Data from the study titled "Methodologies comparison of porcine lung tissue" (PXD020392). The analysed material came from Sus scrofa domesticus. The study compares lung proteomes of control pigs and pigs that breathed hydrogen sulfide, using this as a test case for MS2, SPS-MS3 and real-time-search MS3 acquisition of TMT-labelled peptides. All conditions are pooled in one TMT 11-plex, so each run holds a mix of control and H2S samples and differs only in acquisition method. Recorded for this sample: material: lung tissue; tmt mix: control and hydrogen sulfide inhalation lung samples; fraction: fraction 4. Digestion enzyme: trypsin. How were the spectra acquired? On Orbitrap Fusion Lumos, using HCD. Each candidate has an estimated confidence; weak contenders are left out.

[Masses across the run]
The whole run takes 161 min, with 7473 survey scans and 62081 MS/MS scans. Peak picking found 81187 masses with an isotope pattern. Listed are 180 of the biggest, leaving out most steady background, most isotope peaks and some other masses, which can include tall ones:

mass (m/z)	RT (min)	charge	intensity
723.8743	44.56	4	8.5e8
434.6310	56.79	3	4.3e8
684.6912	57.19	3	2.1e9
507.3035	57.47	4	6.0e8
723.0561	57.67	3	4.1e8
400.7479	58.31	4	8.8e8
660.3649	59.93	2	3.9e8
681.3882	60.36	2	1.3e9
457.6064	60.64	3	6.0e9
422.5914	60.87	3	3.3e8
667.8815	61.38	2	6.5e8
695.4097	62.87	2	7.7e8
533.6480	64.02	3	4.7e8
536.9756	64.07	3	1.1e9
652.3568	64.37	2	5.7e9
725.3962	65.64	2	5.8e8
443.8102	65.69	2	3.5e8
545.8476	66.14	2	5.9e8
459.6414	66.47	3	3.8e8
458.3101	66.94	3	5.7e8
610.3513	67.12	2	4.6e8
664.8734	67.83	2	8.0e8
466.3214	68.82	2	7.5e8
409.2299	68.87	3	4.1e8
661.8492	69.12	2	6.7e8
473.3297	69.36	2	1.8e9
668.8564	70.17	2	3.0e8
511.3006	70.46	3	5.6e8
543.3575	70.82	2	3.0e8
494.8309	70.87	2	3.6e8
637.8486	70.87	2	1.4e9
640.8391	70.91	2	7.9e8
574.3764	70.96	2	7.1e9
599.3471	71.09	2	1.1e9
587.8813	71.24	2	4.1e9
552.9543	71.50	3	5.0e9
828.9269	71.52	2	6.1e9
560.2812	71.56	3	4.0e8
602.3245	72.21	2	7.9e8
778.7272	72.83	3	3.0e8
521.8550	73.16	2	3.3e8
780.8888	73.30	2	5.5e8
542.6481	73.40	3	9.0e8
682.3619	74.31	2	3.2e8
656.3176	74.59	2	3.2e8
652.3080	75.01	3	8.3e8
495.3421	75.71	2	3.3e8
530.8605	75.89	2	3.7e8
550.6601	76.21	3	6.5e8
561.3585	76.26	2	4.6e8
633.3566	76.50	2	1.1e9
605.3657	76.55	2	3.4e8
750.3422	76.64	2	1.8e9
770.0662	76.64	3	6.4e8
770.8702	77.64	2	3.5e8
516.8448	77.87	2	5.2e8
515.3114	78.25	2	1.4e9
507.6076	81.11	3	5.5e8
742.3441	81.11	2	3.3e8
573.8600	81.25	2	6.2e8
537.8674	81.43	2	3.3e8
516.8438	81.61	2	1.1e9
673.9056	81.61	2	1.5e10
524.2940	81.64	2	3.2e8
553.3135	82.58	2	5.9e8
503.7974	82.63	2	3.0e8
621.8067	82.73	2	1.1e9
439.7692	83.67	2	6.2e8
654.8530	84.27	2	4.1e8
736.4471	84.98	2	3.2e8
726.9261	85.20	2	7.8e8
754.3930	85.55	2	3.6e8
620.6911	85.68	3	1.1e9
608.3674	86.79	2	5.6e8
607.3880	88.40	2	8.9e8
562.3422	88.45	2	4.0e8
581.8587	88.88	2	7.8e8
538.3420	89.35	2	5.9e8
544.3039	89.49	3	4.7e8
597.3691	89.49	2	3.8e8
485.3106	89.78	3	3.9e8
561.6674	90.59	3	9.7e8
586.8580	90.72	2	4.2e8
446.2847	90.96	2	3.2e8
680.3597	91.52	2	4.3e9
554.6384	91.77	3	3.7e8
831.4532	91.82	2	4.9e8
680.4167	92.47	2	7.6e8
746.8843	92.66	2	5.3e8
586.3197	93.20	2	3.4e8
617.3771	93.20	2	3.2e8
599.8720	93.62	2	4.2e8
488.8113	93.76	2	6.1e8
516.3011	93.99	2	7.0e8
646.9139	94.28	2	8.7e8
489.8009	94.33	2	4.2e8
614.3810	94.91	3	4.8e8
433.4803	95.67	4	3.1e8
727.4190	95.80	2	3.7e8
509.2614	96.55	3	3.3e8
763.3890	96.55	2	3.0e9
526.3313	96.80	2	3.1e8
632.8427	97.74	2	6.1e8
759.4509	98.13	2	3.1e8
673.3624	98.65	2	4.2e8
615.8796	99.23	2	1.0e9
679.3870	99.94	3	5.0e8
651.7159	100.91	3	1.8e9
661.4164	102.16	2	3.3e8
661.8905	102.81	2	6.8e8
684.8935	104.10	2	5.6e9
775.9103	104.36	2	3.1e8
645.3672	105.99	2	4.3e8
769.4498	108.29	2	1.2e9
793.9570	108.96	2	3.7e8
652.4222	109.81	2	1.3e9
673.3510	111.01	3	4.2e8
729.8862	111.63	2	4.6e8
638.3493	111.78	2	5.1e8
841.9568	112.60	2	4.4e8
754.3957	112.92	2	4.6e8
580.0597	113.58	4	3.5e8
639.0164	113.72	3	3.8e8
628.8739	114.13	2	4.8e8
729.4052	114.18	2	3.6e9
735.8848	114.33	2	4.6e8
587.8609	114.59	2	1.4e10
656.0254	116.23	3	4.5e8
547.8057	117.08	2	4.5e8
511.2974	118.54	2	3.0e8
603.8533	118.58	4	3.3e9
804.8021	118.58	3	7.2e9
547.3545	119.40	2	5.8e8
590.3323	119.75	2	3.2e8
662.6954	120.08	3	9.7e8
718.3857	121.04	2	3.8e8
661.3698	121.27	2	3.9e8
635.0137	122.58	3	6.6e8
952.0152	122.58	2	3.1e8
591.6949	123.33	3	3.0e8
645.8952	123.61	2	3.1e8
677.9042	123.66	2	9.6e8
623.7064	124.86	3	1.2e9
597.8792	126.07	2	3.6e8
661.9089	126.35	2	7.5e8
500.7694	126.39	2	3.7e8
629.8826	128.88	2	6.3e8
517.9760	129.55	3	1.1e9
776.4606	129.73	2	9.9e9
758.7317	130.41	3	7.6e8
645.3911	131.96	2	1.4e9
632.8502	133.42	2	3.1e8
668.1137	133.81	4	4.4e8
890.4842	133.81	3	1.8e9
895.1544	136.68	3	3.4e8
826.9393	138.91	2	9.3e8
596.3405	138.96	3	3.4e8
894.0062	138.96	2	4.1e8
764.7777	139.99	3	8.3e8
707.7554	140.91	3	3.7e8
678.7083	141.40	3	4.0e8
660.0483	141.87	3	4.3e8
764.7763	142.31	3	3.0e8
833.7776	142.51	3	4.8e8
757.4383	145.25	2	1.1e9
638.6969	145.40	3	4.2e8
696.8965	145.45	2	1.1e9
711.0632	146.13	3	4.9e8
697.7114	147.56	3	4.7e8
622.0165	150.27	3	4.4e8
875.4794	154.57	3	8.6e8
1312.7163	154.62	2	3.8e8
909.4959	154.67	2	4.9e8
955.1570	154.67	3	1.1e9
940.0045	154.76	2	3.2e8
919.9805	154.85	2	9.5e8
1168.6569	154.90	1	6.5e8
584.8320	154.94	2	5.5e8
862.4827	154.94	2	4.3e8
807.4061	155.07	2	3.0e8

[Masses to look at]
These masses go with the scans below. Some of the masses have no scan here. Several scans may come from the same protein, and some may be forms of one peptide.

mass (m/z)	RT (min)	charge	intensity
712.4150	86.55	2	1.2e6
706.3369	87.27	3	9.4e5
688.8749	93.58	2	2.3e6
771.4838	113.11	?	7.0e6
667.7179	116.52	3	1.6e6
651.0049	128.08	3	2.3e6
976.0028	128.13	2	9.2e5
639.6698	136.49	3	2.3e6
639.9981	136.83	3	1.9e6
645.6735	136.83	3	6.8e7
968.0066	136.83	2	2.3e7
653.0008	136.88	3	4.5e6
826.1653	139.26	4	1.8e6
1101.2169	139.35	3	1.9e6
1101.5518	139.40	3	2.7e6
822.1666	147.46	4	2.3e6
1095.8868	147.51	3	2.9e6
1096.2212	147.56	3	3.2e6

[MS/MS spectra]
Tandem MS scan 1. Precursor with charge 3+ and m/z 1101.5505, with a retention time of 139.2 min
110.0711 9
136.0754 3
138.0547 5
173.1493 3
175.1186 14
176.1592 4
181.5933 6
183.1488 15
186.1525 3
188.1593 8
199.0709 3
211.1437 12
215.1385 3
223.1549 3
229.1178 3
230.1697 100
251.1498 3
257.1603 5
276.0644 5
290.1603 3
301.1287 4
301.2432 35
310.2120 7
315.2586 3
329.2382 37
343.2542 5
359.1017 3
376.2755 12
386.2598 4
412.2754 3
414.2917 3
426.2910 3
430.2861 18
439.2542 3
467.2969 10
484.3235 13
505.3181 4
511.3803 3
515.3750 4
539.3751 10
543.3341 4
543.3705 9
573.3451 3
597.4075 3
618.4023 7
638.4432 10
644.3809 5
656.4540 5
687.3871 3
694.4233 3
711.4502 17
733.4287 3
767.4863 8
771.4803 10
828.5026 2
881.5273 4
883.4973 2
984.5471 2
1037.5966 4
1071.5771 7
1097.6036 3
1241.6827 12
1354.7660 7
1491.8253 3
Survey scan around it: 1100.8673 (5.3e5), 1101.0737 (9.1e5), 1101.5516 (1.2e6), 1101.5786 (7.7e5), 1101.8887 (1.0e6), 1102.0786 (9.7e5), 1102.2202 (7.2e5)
Peptide: [TMT6plex]-VPIVENSEC[Carbamidomethyl]DM[Oxidation]QYHLGLSTGDNIPIVR at M+1
Probability correct: 0.98
Source protein: Tryptase (MCT7, Q9N2D1)
Ions assigned: 110.0711 is immonium H | 136.0754 is immonium Y | 175.1186 is y1 | 183.1488 is int(PI-28) | 211.1437 is int(PI) | 223.1549 is int(HL-28) | 229.1178 is int(VE) | 230.1697 is intact tag | 251.1498 is int(HL) | 257.1603 is y2-17 | 276.0644 is int(C[Carbamidomethyl]D) | 301.1287 is int(YH) | 301.2432 is a1 | 310.2120 is int(PIV) | 329.2382 is b1 | 426.2910 is b2 | 439.2542 is int(PIVE) | 467.2969 is y4-17 | 484.3235 is y4 | 511.3803 is a3 | 539.3751 is b3 | 597.4075 is y5 | 638.4432 is b4 | 694.4233 is y6-17 | 711.4502 is y6 | 767.4863 is b5 | 881.5273 is b6 | 883.4973 is y8 | 984.5471 is y9 | 1071.5771 is y10 | 1097.6036 is b8 | 1241.6827 is y12 | 1354.7660 is y13 | 1491.8253 is y14

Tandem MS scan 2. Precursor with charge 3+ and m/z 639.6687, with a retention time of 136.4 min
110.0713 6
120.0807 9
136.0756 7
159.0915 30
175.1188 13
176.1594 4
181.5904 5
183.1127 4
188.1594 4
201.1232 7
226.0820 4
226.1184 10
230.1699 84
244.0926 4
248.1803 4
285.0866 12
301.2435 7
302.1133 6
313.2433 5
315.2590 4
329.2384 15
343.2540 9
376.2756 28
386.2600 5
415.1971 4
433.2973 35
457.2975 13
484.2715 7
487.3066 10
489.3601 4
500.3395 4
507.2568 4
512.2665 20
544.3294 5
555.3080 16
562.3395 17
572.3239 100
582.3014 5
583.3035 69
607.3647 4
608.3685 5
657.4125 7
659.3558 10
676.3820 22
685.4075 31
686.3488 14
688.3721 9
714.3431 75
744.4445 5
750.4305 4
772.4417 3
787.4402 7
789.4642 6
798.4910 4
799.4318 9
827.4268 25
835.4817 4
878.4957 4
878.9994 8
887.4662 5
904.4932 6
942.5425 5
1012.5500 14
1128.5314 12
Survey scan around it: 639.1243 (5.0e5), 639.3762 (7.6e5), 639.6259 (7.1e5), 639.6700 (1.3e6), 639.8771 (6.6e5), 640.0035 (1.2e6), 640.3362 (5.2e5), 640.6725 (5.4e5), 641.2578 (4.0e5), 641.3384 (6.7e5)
Peptide: [TMT6plex]-D[Dehydrated]GQAMLWDLNEGK[TMT6plex]
Probability correct: 0.85
Source protein: Small ribosomal subunit protein RACK1 (RACK1, P63246)
Ions assigned: 159.0915 is immonium W | 226.0820 is int(NE-18) | 230.1699 is intact tag | 244.0926 is int(NE) | 302.1133 is int(WD) | 376.2756 is y1 | 415.1971 is int(LWD) | 433.2973 is y2 | 484.2715 is a3 | 512.2665 is b3 | 544.3294 is y3-18 | 555.3080 is a4 | 562.3395 is y3 | 583.3035 is b4 | 659.3558 is y4-17 | 676.3820 is y4 | 686.3488 is a5 | 714.3431 is b5 | 772.4417 is y5-17 | 789.4642 is y5 | 799.4318 is a6 | 827.4268 is b6 | 887.4662 is y6-17 | 904.4932 is y6 | 1128.5314 is b8

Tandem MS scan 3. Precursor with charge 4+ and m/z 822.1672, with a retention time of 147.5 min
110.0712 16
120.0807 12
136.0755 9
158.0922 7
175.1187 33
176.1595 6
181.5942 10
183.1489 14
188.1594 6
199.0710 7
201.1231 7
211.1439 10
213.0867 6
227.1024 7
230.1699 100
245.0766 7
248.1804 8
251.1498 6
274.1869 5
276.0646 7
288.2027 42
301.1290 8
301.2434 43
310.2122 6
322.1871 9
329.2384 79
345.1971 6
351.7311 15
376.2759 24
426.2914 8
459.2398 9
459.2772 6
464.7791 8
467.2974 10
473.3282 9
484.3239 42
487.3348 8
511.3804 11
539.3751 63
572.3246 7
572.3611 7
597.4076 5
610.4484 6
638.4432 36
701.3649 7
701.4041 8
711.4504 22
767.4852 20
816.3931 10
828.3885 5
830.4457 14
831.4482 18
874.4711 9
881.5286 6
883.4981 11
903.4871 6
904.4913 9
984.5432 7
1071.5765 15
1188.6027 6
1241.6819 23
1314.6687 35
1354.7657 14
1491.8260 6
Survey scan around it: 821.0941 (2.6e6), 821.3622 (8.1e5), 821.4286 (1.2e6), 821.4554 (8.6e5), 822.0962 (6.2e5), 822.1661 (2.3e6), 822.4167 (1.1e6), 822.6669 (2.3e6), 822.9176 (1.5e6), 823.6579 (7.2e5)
Peptide: [TMT6plex]-VPIVENSEC[Carbamidomethyl]DMQYHLGLSTGDNIPIVR
Probability correct: 0.99
Source protein: Tryptase (MCT7, Q9N2D1)
Ions assigned: 110.0712 is immonium H | 136.0755 is immonium Y | 158.0922 is y1-17 | 175.1187 is y1 | 183.1489 is int(PI-28) | 201.1231 is int(LS) | 211.1439 is int(PI) | 230.1699 is intact tag | 251.1498 is int(HL) | 274.1869 is y2 | 276.0646 is int(C[Carbamidomethyl]D) | 301.1290 is int(YH) | 301.2434 is a1 | 310.2122 is int(PIV) | 329.2384 is b1 | 426.2914 is b2 | 467.2974 is y4-17 | 484.3239 is y4 | 511.3804 is a3 | 539.3751 is b3 | 597.4076 is y5 | 610.4484 is a4 | 638.4432 is b4 | 711.4504 is y6 | 767.4852 is b5 | 881.5286 is b6 | 883.4981 is y8 | 984.5432 is y9 | 1071.5765 is y10 | 1241.6819 is y12 | 1354.7657 is y13 | 1491.8260 is y14

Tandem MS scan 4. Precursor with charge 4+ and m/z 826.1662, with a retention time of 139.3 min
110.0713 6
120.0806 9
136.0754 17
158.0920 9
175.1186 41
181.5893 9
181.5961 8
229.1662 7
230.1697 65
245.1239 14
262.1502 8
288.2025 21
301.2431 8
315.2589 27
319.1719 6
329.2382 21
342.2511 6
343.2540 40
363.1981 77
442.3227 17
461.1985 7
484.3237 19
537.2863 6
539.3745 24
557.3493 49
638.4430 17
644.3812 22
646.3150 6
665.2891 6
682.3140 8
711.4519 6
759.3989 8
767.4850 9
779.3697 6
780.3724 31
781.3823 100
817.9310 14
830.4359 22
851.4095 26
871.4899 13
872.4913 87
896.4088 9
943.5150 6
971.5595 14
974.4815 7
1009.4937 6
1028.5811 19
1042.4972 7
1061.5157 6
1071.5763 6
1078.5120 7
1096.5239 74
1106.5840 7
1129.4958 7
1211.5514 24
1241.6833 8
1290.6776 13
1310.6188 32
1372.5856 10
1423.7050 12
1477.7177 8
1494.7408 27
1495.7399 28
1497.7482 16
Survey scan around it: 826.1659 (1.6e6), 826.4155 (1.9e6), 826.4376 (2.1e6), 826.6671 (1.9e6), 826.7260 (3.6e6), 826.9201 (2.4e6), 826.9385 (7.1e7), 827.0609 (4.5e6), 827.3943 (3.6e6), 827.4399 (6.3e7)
Compared with scan 3, this peptide measures about 16.00 Da heavier. Recurring here: scan 3's b3, b4, b5, y1, y4, y6, y10 and y12.
Peptide: [TMT6plex]-VPIVENSEC[Carbamidomethyl]DM[Oxidation]QYHLGLSTGDNIPIVR
Probability correct: 0.90
Source protein: Tryptase (MCT7, Q9N2D1)
Ions assigned: 110.0713 is immonium H | 136.0754 is immonium Y | 158.0920 is y1-17 | 175.1186 is y1 | 230.1697 is intact tag | 301.2431 is a1 | 329.2382 is b1 | 484.3237 is y4 | 539.3745 is b3 | 638.4430 is b4 | 711.4519 is y6 | 767.4850 is b5 | 1071.5763 is y10 | 1241.6833 is y12
Probable co-eluting peptide: [TMT6plex]-LVDSLDVGFDTSR/2 at m/z 826.94, with 262.1502 is y2 | 363.1981 is y3 | 442.3227 is b2 | 557.3493 is b3 | 644.3812 is b4 | 682.3140 is y6 | 781.3823 is y7 | 872.4913 is b6 | 896.4088 is y8 | 971.5595 is b7 | 1009.4937 is y9 | 1028.5811 is b8 | 1096.5239 is y10 | 1211.5514 is y11 | 1290.6776 is b10 | 1310.6188 is y12

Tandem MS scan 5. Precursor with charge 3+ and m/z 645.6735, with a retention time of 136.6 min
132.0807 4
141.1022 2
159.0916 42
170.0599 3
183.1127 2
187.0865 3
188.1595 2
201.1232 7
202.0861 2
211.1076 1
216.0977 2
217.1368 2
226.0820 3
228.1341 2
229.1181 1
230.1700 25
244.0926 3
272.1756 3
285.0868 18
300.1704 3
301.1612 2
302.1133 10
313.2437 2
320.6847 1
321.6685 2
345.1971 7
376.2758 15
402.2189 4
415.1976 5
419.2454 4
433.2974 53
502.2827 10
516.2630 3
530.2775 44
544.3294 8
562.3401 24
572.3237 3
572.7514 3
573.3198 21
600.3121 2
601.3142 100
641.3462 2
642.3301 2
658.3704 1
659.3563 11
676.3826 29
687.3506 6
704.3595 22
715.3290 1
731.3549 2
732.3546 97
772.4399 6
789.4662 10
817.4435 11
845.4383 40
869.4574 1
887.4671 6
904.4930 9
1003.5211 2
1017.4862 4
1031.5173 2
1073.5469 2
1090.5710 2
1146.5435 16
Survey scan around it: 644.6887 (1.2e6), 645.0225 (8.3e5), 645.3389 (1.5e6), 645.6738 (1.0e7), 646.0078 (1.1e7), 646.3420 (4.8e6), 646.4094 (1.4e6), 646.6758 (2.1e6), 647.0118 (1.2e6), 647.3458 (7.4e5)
Against scan 2, the neutral mass is about 18.01 Da heavier. Shared peaks include scan 2's y1, y2, y3, y4, y5 and y6. Moved by the same mass: scan 2's b3 to 530.2775, b4 to 601.3142, b5 to 732.3546, b6 to 845.4383, b8 to 1146.5435.
Peptide: [TMT6plex]-DGQAMLWDLNEGK[TMT6plex]
Probability correct: 0.99
Source protein: Small ribosomal subunit protein RACK1 (RACK1, P63246)
Ions assigned: 159.0916 is immonium W | 201.1232 is int(DL-28) | 216.0977 is int(NE-28) | 226.0820 is int(NE-18) | 228.1341 is int(LN) | 229.1181 is int(DL) | 230.1700 is intact tag | 244.0926 is int(NE) | 272.1756 is int(LW-28) | 300.1704 is int(LW) | 302.1133 is int(WD) | 345.1971 is b1 | 376.2758 is y1 | 402.2189 is b2 | 415.1976 is int(LWD) | 433.2974 is y2 | 502.2827 is a3 | 530.2775 is b3 | 544.3294 is y3-18 | 562.3401 is y3 | 573.3198 is a4 | 601.3142 is b4 | 658.3704 is y4-18 | 659.3563 is y4-17 | 676.3826 is y4 | 704.3595 is a5 | 715.3290 is b5-17 | 732.3546 is b5 | 772.4399 is y5-17 | 789.4662 is y5 | 817.4435 is a6 | 845.4383 is b6 | 887.4671 is y6-17 | 904.4930 is y6 | 1003.5211 is a7 | 1031.5173 is b7 | 1073.5469 is y7-17 | 1090.5710 is y7 | 1146.5435 is b8

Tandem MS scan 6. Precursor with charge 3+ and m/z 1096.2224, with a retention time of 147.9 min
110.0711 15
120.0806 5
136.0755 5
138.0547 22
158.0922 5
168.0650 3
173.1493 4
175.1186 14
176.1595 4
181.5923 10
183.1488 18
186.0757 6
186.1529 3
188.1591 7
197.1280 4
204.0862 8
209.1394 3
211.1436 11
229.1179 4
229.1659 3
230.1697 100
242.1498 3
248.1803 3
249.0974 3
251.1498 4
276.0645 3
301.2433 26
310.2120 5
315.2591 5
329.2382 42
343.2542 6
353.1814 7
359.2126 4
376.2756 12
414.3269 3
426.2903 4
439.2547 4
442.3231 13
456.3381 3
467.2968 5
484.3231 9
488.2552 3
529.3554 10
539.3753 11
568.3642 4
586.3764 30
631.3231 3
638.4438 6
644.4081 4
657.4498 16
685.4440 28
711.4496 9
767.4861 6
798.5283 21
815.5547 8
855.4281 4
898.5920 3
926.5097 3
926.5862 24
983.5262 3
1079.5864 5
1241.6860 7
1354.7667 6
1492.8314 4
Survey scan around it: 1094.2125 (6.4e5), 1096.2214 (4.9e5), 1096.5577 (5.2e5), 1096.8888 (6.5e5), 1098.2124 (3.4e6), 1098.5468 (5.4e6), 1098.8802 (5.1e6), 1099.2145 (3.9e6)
Peptide: [TMT6plex]-VPIVENSEC[Carbamidomethyl]DMQYHLGLSTGDNIPIVR at M+1
Probability correct: 0.90
Source protein: Tryptase (MCT7, Q9N2D1)
Ions assigned: 110.0711 is immonium H | 136.0755 is immonium Y | 158.0922 is y1-17 | 175.1186 is y1 | 230.1697 is intact tag | 301.2433 is a1 | 310.2120 is int(PIV) | 329.2382 is b1 | 426.2903 is b2 | 439.2547 is int(PIVE) | 467.2968 is y4-17 | 484.3231 is y4 | 539.3753 is b3 | 638.4438 is b4 | 711.4496 is y6 | 767.4861 is b5 | 1079.5864 is b8-18 | 1241.6860 is y12 | 1354.7667 is y13

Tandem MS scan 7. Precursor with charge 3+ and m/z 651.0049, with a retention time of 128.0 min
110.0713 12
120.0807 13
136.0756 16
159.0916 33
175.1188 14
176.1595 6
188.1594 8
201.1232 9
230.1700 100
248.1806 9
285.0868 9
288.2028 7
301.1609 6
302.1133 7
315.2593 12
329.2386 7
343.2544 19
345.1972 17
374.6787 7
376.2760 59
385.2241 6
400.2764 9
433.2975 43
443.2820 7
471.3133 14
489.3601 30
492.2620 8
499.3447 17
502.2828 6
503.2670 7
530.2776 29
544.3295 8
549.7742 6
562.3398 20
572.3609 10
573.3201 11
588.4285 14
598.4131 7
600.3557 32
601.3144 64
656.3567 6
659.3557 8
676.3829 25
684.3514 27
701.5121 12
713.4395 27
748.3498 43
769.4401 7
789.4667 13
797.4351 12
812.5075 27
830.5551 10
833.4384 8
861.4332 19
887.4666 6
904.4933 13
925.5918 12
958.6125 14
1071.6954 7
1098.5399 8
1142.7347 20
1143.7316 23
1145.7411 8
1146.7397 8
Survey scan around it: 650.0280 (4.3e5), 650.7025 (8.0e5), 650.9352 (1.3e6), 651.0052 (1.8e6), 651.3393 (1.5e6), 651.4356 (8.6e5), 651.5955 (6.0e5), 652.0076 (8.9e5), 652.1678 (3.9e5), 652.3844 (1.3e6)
Compared with scan 5, the neutral mass is about 15.99 Da heavier. The peaks in common include that scan's b3, b4, y1, y2, y3, y4, y5 and y6. Moved by the same mass: scan 5's b5 to 748.3498, b6 to 861.4332.
Peptide: [TMT6plex]-DGQAM[Oxidation]LWDLNEGK[TMT6plex]
Probability correct: 0.99
Source protein: Small ribosomal subunit protein RACK1 (RACK1, P63246)
Ions assigned: 159.0916 is immonium W | 230.1700 is intact tag | 345.1972 is b1 | 376.2760 is y1 | 433.2975 is y2 | 502.2828 is a3 | 530.2776 is b3 | 544.3295 is y3-18 | 562.3398 is y3 | 573.3201 is a4 | 601.3144 is b4 | 659.3557 is y4-17 | 676.3829 is y4 | 684.3514 is b5-64 | 748.3498 is b5 | 789.4667 is y5 | 797.4351 is b6-64 | 833.4384 is a6 | 861.4332 is b6 | 887.4666 is y6-17 | 904.4933 is y6 | 1098.5399 is b8-64
Probable co-eluting peptide: [TMT6plex]-LQELVLK[TMT6plex]/2 at m/z 650.93, with 471.3133 is b2 | 489.3601 is y2 | 588.4285 is y3 | 600.3557 is b3 | 701.5121 is y4 | 713.4395 is b4 | 812.5075 is b5 | 830.5551 is y5 | 925.5918 is b6 | 958.6125 is y6

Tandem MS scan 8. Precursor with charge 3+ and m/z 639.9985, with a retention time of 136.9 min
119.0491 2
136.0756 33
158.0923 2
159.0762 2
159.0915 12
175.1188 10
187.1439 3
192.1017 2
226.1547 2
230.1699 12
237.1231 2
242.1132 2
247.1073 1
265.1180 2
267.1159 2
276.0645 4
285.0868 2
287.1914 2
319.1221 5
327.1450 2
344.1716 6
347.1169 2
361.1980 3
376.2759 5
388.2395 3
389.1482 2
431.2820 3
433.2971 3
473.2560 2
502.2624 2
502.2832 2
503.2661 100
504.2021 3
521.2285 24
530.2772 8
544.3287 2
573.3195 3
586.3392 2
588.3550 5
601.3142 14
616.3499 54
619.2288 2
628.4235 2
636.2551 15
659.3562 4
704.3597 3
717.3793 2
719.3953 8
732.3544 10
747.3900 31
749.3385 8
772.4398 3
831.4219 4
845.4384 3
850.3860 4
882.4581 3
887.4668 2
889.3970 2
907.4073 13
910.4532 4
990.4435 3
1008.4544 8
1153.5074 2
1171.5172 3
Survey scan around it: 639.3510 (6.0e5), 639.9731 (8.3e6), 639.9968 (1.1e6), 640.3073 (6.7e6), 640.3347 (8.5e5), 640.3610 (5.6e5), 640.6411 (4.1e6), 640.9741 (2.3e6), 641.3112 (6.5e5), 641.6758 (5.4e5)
Peptide: [TMT6plex]-DGQAMLWDLN[Ammonia-loss]EGK[TMT6plex]
Probability correct: 0.40
Source protein: Small ribosomal subunit protein RACK1 (RACK1, P63246), if the peptide is right
Ions assigned: 159.0915 is immonium W | 230.1699 is intact tag | 376.2759 is y1 | 433.2971 is y2 | 502.2832 is a3 | 530.2772 is b3 | 544.3287 is y3-18 | 573.3195 is a4 | 601.3142 is b4 | 659.3562 is y4 | 704.3597 is a5 | 732.3544 is b5 | 772.4398 is y5 | 845.4384 is b6 | 887.4668 is y6

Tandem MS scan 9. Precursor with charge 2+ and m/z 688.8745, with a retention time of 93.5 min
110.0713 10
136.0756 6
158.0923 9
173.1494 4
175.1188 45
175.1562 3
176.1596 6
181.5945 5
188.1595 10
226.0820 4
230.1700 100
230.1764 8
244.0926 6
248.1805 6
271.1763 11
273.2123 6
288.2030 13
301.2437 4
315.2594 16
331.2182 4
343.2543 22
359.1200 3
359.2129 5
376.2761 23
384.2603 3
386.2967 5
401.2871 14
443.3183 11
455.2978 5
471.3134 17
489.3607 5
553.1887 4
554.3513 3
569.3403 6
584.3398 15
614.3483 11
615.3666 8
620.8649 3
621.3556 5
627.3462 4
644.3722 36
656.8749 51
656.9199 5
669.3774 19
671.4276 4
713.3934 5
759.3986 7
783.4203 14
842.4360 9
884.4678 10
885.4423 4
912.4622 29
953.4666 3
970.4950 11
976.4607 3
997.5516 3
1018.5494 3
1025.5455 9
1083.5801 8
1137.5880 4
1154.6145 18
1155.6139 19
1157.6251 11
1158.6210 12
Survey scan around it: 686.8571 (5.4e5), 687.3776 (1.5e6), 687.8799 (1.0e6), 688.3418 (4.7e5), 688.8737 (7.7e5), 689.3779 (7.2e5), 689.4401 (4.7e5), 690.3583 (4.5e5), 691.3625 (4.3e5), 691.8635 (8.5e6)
Peptide: [TMT6plex]-LQM[Oxidation]DNELLR
Probability correct: 0.99
Source protein: Upstream stimulatory factor 2 (A0A8D0ZJE4)
Ions assigned: 158.0923 is y1-17 | 175.1188 is y1 | 230.1700 is intact tag | 271.1763 is y2-17 | 288.2030 is y2 | 315.2594 is a1 | 343.2543 is b1 | 359.1200 is int(DNE) | 384.2603 is y3-17 | 401.2871 is y3 | 443.3183 is a2 | 471.3134 is b2 | 554.3513 is b3-64 | 627.3462 is y5-17 | 644.3722 is y5 | 656.8749 is precursor-64^2+ | 669.3774 is b4-64 | 759.3986 is y6 | 783.4203 is b5-64 | 842.4360 is y7-64 | 912.4622 is b6-64 | 970.4950 is y8-64 | 976.4607 is b6 | 1025.5455 is b7-64

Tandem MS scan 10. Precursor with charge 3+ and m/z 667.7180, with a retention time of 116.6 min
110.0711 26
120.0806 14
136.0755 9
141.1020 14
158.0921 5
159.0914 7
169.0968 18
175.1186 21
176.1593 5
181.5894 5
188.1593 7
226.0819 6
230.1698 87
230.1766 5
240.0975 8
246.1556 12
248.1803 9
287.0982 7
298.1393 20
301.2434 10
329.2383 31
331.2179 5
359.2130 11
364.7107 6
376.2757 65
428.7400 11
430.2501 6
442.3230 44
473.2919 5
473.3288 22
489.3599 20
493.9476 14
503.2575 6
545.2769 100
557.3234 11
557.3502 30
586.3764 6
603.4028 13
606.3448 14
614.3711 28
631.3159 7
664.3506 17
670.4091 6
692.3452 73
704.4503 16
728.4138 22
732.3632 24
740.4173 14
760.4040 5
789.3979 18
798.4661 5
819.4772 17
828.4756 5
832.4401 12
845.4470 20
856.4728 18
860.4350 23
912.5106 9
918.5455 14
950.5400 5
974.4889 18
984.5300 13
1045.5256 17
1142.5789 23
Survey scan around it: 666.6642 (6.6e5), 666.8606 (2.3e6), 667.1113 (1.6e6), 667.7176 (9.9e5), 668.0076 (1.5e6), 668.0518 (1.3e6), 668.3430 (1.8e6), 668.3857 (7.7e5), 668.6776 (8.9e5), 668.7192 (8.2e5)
Peptide: [TMT6plex]-VLN[Deamidated]GNQQVVDTNLK[TMT6plex]
Probability correct: 0.99
Source protein: Nuclear FMR1 interacting protein 2 (A0A8D0Q9N2)
Ions assigned: 230.1698 is intact tag | 287.0982 is int(N[Deamidated]GN) | 301.2434 is a1 | 329.2383 is b1 | 376.2757 is y1 | 442.3230 is b2 | 489.3599 is y2 | 557.3502 is b3 | 586.3764 is y3-17 | 603.4028 is y3 | 614.3711 is b4 | 704.4503 is y4 | 728.4138 is b5 | 819.4772 is y5 | 828.4756 is a6 | 856.4728 is b6 | 918.5455 is y6 | 984.5300 is b7

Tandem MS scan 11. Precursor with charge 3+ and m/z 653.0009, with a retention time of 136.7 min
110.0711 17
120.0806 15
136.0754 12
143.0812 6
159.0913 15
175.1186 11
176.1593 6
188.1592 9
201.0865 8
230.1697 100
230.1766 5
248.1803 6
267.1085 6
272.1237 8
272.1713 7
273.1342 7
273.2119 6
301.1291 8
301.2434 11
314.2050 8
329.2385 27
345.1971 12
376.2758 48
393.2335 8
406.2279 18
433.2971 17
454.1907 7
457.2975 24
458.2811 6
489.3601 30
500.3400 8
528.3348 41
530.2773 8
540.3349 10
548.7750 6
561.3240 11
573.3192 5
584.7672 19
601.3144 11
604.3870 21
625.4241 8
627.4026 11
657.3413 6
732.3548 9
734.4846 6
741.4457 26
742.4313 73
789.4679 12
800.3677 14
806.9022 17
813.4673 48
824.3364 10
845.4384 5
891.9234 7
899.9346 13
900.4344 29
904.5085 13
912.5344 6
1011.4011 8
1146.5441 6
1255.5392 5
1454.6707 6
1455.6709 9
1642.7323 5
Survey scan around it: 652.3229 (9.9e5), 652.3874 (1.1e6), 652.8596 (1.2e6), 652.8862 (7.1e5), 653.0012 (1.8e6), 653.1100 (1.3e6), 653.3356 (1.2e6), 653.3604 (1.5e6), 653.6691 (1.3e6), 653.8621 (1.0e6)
Compared with scan 5, the neutral mass is about 21.98 Da heavier. Recurring here: that scan's b1, b3, b4, b5, b6, y1, y2 and y5.
Peptide: [TMT6plex]-DGQAMLWDLNEGK[TMT6plex] plus a sodium ion in place of a proton (+21.982 Da), site not determined
Probability correct: 0.90
Source protein: Small ribosomal subunit protein RACK1 (RACK1, P63246)
Ions assigned: 159.0913 is immonium W | 230.1697 is intact tag | 345.1971 is b1 | 376.2758 is y1 | 433.2971 is y2 | 530.2773 is b3 | 573.3192 is a4 | 601.3144 is b4 | 732.3548 is b5 | 789.4679 is y5 | 806.9022 is y12^2+ | 845.4384 is b6

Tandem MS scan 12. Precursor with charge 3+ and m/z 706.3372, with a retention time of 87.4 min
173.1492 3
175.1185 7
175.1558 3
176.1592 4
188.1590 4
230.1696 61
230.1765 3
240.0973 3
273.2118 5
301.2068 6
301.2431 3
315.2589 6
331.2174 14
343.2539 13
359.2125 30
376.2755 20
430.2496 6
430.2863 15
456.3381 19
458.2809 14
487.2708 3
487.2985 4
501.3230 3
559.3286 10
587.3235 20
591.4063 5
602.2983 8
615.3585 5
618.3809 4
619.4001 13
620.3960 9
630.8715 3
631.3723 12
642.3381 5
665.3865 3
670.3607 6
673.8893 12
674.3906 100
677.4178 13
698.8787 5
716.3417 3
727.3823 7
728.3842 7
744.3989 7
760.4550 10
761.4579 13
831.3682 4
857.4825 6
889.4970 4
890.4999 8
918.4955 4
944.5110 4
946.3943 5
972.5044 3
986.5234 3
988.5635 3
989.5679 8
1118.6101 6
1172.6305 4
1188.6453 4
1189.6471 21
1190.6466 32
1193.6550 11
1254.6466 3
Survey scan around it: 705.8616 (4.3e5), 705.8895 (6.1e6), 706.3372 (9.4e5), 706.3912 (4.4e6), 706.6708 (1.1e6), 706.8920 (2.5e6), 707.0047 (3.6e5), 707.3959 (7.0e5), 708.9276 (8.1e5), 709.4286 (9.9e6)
Peptide: [TMT6plex]-AEGDNDDGQELEQAQLR
Probability correct: 0.90
Source protein: Kinesin motor domain-containing protein (A0A8D1XHJ0)
Ions assigned: 175.1185 is y1 | 230.1696 is intact tag | 273.2118 is a1 | 301.2068 is b1 | 430.2496 is b2 | 487.2708 is b3 | 487.2985 is y4 | 602.2983 is b4 | 615.3585 is y5 | 716.3417 is b5 | 744.3989 is y6 | 831.3682 is b6 | 857.4825 is y7 | 946.3943 is b7 | 986.5234 is y8

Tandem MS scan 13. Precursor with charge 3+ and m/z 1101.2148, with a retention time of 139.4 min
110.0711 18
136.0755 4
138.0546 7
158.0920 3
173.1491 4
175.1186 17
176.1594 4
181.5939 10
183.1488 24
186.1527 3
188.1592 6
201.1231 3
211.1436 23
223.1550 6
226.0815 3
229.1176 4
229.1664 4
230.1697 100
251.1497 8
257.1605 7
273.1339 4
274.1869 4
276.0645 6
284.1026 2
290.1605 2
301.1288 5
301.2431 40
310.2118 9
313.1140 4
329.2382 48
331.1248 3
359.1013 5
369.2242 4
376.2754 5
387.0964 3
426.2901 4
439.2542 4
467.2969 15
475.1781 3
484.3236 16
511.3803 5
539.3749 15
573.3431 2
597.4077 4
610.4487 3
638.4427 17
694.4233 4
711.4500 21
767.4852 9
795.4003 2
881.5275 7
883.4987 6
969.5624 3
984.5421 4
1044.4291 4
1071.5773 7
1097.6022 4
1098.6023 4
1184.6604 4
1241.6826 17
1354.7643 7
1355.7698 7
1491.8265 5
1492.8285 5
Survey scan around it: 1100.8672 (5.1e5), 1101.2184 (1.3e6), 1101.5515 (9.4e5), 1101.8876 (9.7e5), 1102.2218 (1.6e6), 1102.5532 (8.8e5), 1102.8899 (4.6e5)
Same neutral mass as scan 4, at another charge and at about the same time. Recurring here: that scan's b3, b4, b5, y1, y4, y6, y10 and y12.
Peptide: [TMT6plex]-VPIVENSEC[Carbamidomethyl]DM[Oxidation]QYHLGLSTGDNIPIVR
Probability correct: 0.99
Source protein: Tryptase (MCT7, Q9N2D1)
Ions assigned: 110.0711 is immonium H | 136.0755 is immonium Y | 158.0920 is y1-17 | 175.1186 is y1 | 183.1488 is int(PI-28) | 201.1231 is int(LS) | 211.1436 is int(PI) | 223.1550 is int(HL-28) | 229.1176 is int(VE) | 230.1697 is intact tag | 251.1497 is int(HL) | 257.1605 is y2-17 | 273.1339 is int(YH-28) | 274.1869 is y2 | 276.0645 is int(C[Carbamidomethyl]D) | 301.1288 is int(YH) | 301.2431 is a1 | 310.2118 is int(PIV) | 313.1140 is int(ENS-18) | 329.2382 is b1 | 331.1248 is int(ENS) | 426.2901 is b2 | 439.2542 is int(PIVE) | 467.2969 is y4-17 | 484.3236 is y4 | 511.3803 is a3 | 539.3749 is b3 | 597.4077 is y5 | 610.4487 is a4 | 638.4427 is b4 | 694.4233 is y6-17 | 711.4500 is y6 | 767.4852 is b5 | 881.5275 is b6 | 883.4987 is y8 | 984.5421 is y9 | 1071.5773 is y10 | 1097.6022 is b8 | 1098.6023 is b8 iso1 | 1184.6604 is y11 | 1241.6826 is y12 | 1354.7643 is y13 | 1355.7698 is y13 iso1 | 1491.8265 is y14 | 1492.8285 is y14 iso1

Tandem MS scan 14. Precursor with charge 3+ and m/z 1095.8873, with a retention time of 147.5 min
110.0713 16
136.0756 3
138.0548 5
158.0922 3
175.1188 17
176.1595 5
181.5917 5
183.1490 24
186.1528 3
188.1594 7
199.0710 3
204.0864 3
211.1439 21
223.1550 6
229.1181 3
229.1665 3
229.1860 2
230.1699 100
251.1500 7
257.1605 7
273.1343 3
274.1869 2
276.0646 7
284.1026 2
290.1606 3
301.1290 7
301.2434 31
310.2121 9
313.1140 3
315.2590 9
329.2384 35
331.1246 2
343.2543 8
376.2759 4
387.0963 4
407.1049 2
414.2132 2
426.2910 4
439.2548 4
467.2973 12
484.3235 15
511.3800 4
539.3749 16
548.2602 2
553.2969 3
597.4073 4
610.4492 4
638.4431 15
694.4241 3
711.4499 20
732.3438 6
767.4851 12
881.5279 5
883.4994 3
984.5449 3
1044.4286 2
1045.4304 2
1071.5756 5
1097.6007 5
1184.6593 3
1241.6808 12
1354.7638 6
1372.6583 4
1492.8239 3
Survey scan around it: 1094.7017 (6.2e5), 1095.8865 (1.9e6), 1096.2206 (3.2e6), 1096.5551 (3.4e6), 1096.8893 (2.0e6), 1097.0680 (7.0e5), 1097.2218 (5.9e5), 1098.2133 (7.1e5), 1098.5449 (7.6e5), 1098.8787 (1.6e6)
The same neutral mass as scan 3, at another charge and at about the same time. The peaks in common include scan 3's y4, y5, y6, y8, y9, y10, y12 and y13.
Peptide: [TMT6plex]-VPIVENSEC[Carbamidomethyl]DMQYHLGLSTGDNIPIVR
Probability correct: 0.99
Source protein: Tryptase (MCT7, Q9N2D1)
Ions assigned: 110.0713 is immonium H | 136.0756 is immonium Y | 158.0922 is y1-17 | 175.1188 is y1 | 183.1490 is int(PI-28) | 211.1439 is int(PI) | 223.1550 is int(HL-28) | 229.1181 is int(VE) | 230.1699 is intact tag | 251.1500 is int(HL) | 257.1605 is y2-17 | 273.1343 is int(YH-28) | 274.1869 is y2 | 276.0646 is int(C[Carbamidomethyl]D) | 301.1290 is int(YH) | 301.2434 is a1 | 310.2121 is int(PIV) | 313.1140 is int(ENS-18) | 329.2384 is b1 | 331.1246 is int(ENS) | 407.1049 is int(C[Carbamidomethyl]DM) | 414.2132 is int(YHL) | 426.2910 is b2 | 439.2548 is int(PIVE) | 467.2973 is y4-17 | 484.3235 is y4 | 511.3800 is a3 | 539.3749 is b3 | 553.2969 is int(PIVEN) | 597.4073 is y5 | 610.4492 is a4 | 638.4431 is b4 | 694.4241 is y6-17 | 711.4499 is y6 | 767.4851 is b5 | 881.5279 is b6 | 883.4994 is y8 | 984.5449 is y9 | 1071.5756 is y10 | 1097.6007 is b8 | 1184.6593 is y11 | 1241.6808 is y12 | 1354.7638 is y13 | 1372.6583 is b10

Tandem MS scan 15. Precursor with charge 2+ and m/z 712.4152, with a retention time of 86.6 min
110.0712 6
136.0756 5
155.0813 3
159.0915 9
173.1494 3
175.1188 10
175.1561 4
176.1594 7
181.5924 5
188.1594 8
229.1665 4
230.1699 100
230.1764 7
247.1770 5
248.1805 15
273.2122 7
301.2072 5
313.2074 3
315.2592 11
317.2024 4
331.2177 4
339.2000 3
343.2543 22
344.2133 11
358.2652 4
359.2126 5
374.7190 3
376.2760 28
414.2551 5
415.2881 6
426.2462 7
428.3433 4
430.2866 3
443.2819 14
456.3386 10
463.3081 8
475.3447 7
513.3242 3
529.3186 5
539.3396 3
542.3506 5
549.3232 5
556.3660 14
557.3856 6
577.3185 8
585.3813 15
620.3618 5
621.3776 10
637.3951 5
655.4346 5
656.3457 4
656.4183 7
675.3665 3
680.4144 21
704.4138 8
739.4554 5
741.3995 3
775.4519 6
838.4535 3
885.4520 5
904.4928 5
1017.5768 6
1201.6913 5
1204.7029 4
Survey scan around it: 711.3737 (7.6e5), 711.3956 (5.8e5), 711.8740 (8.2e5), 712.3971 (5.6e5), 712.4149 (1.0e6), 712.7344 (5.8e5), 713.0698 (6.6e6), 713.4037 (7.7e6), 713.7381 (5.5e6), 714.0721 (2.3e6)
Peptide: [TMT6plex]-LLEAM[Oxidation]GTSK[TMT6plex]
Probability correct: 0.99
Source protein: Protein FAM32A (A0A480TRH4)
Ions assigned: 230.1699 is intact tag | 315.2592 is a1 | 343.2543 is b1 | 358.2652 is y1-18 | 376.2760 is y1 | 428.3433 is a2 | 456.3386 is b2 | 463.3081 is y2 | 557.3856 is a3 | 585.3813 is b3 | 621.3776 is y4 | 656.4183 is b4 | 680.4144 is precursor-64^2+ | 704.4138 is y5-64 | 739.4554 is b5-64 | 775.4519 is y6-64 | 904.4928 is y7-64 | 1017.5768 is y8-64

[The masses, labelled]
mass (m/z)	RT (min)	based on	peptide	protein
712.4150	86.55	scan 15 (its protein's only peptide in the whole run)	[TMT6plex]-LLEAM[Oxidation]GTSK[TMT6plex]	Protein FAM32A (A0A480TRH4) (rests on one peptide)
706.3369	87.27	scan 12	[TMT6plex]-AEGDNDDGQELEQAQLR	Kinesin motor domain-containing protein (A0A8D1XHJ0)
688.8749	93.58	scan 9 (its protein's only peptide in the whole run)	[TMT6plex]-LQM[Oxidation]DNELLR	Upstream stimulatory factor 2 (A0A8D0ZJE4) (rests on one peptide)
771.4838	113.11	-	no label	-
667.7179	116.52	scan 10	[TMT6plex]-VLN[Deamidated]GNQQVVDTNLK[TMT6plex]	Nuclear FMR1 interacting protein 2 (A0A8D0Q9N2)
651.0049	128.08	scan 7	[TMT6plex]-DGQAM[Oxidation]LWDLNEGK[TMT6plex]	RACK1
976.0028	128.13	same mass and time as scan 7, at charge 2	[TMT6plex]-DGQAM[Oxidation]LWDLNEGK[TMT6plex]	RACK1
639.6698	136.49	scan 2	[TMT6plex]-D[Dehydrated]GQAMLWDLNEGK[TMT6plex]	RACK1
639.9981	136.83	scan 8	[TMT6plex]-DGQAMLWDLN[Ammonia-loss]EGK[TMT6plex] (only a guess)	RACK1, if the peptide is right
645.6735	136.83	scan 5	[TMT6plex]-DGQAMLWDLNEGK[TMT6plex]	RACK1
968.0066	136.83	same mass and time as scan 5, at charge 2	[TMT6plex]-DGQAMLWDLNEGK[TMT6plex]	RACK1
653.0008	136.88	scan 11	[TMT6plex]-DGQAMLWDLNEGK[TMT6plex], carrying a sodium ion in place of a proton (+21.982 Da) at an undetermined site	RACK1
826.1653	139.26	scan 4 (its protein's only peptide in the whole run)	[TMT6plex]-VPIVENSEC[Carbamidomethyl]DM[Oxidation]QYHLGLSTGDNIPIVR	MCT7 (rests on one peptide)
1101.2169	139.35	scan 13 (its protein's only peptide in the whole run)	[TMT6plex]-VPIVENSEC[Carbamidomethyl]DM[Oxidation]QYHLGLSTGDNIPIVR	MCT7 (rests on one peptide)
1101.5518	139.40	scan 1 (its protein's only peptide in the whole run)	[TMT6plex]-VPIVENSEC[Carbamidomethyl]DM[Oxidation]QYHLGLSTGDNIPIVR at M+1	MCT7 (rests on one peptide)
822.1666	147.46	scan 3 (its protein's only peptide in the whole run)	[TMT6plex]-VPIVENSEC[Carbamidomethyl]DMQYHLGLSTGDNIPIVR	MCT7 (rests on one peptide)
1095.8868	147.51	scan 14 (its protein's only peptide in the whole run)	[TMT6plex]-VPIVENSEC[Carbamidomethyl]DMQYHLGLSTGDNIPIVR	MCT7 (rests on one peptide)
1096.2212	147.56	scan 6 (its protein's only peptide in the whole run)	[TMT6plex]-VPIVENSEC[Carbamidomethyl]DMQYHLGLSTGDNIPIVR at M+1	MCT7 (rests on one peptide)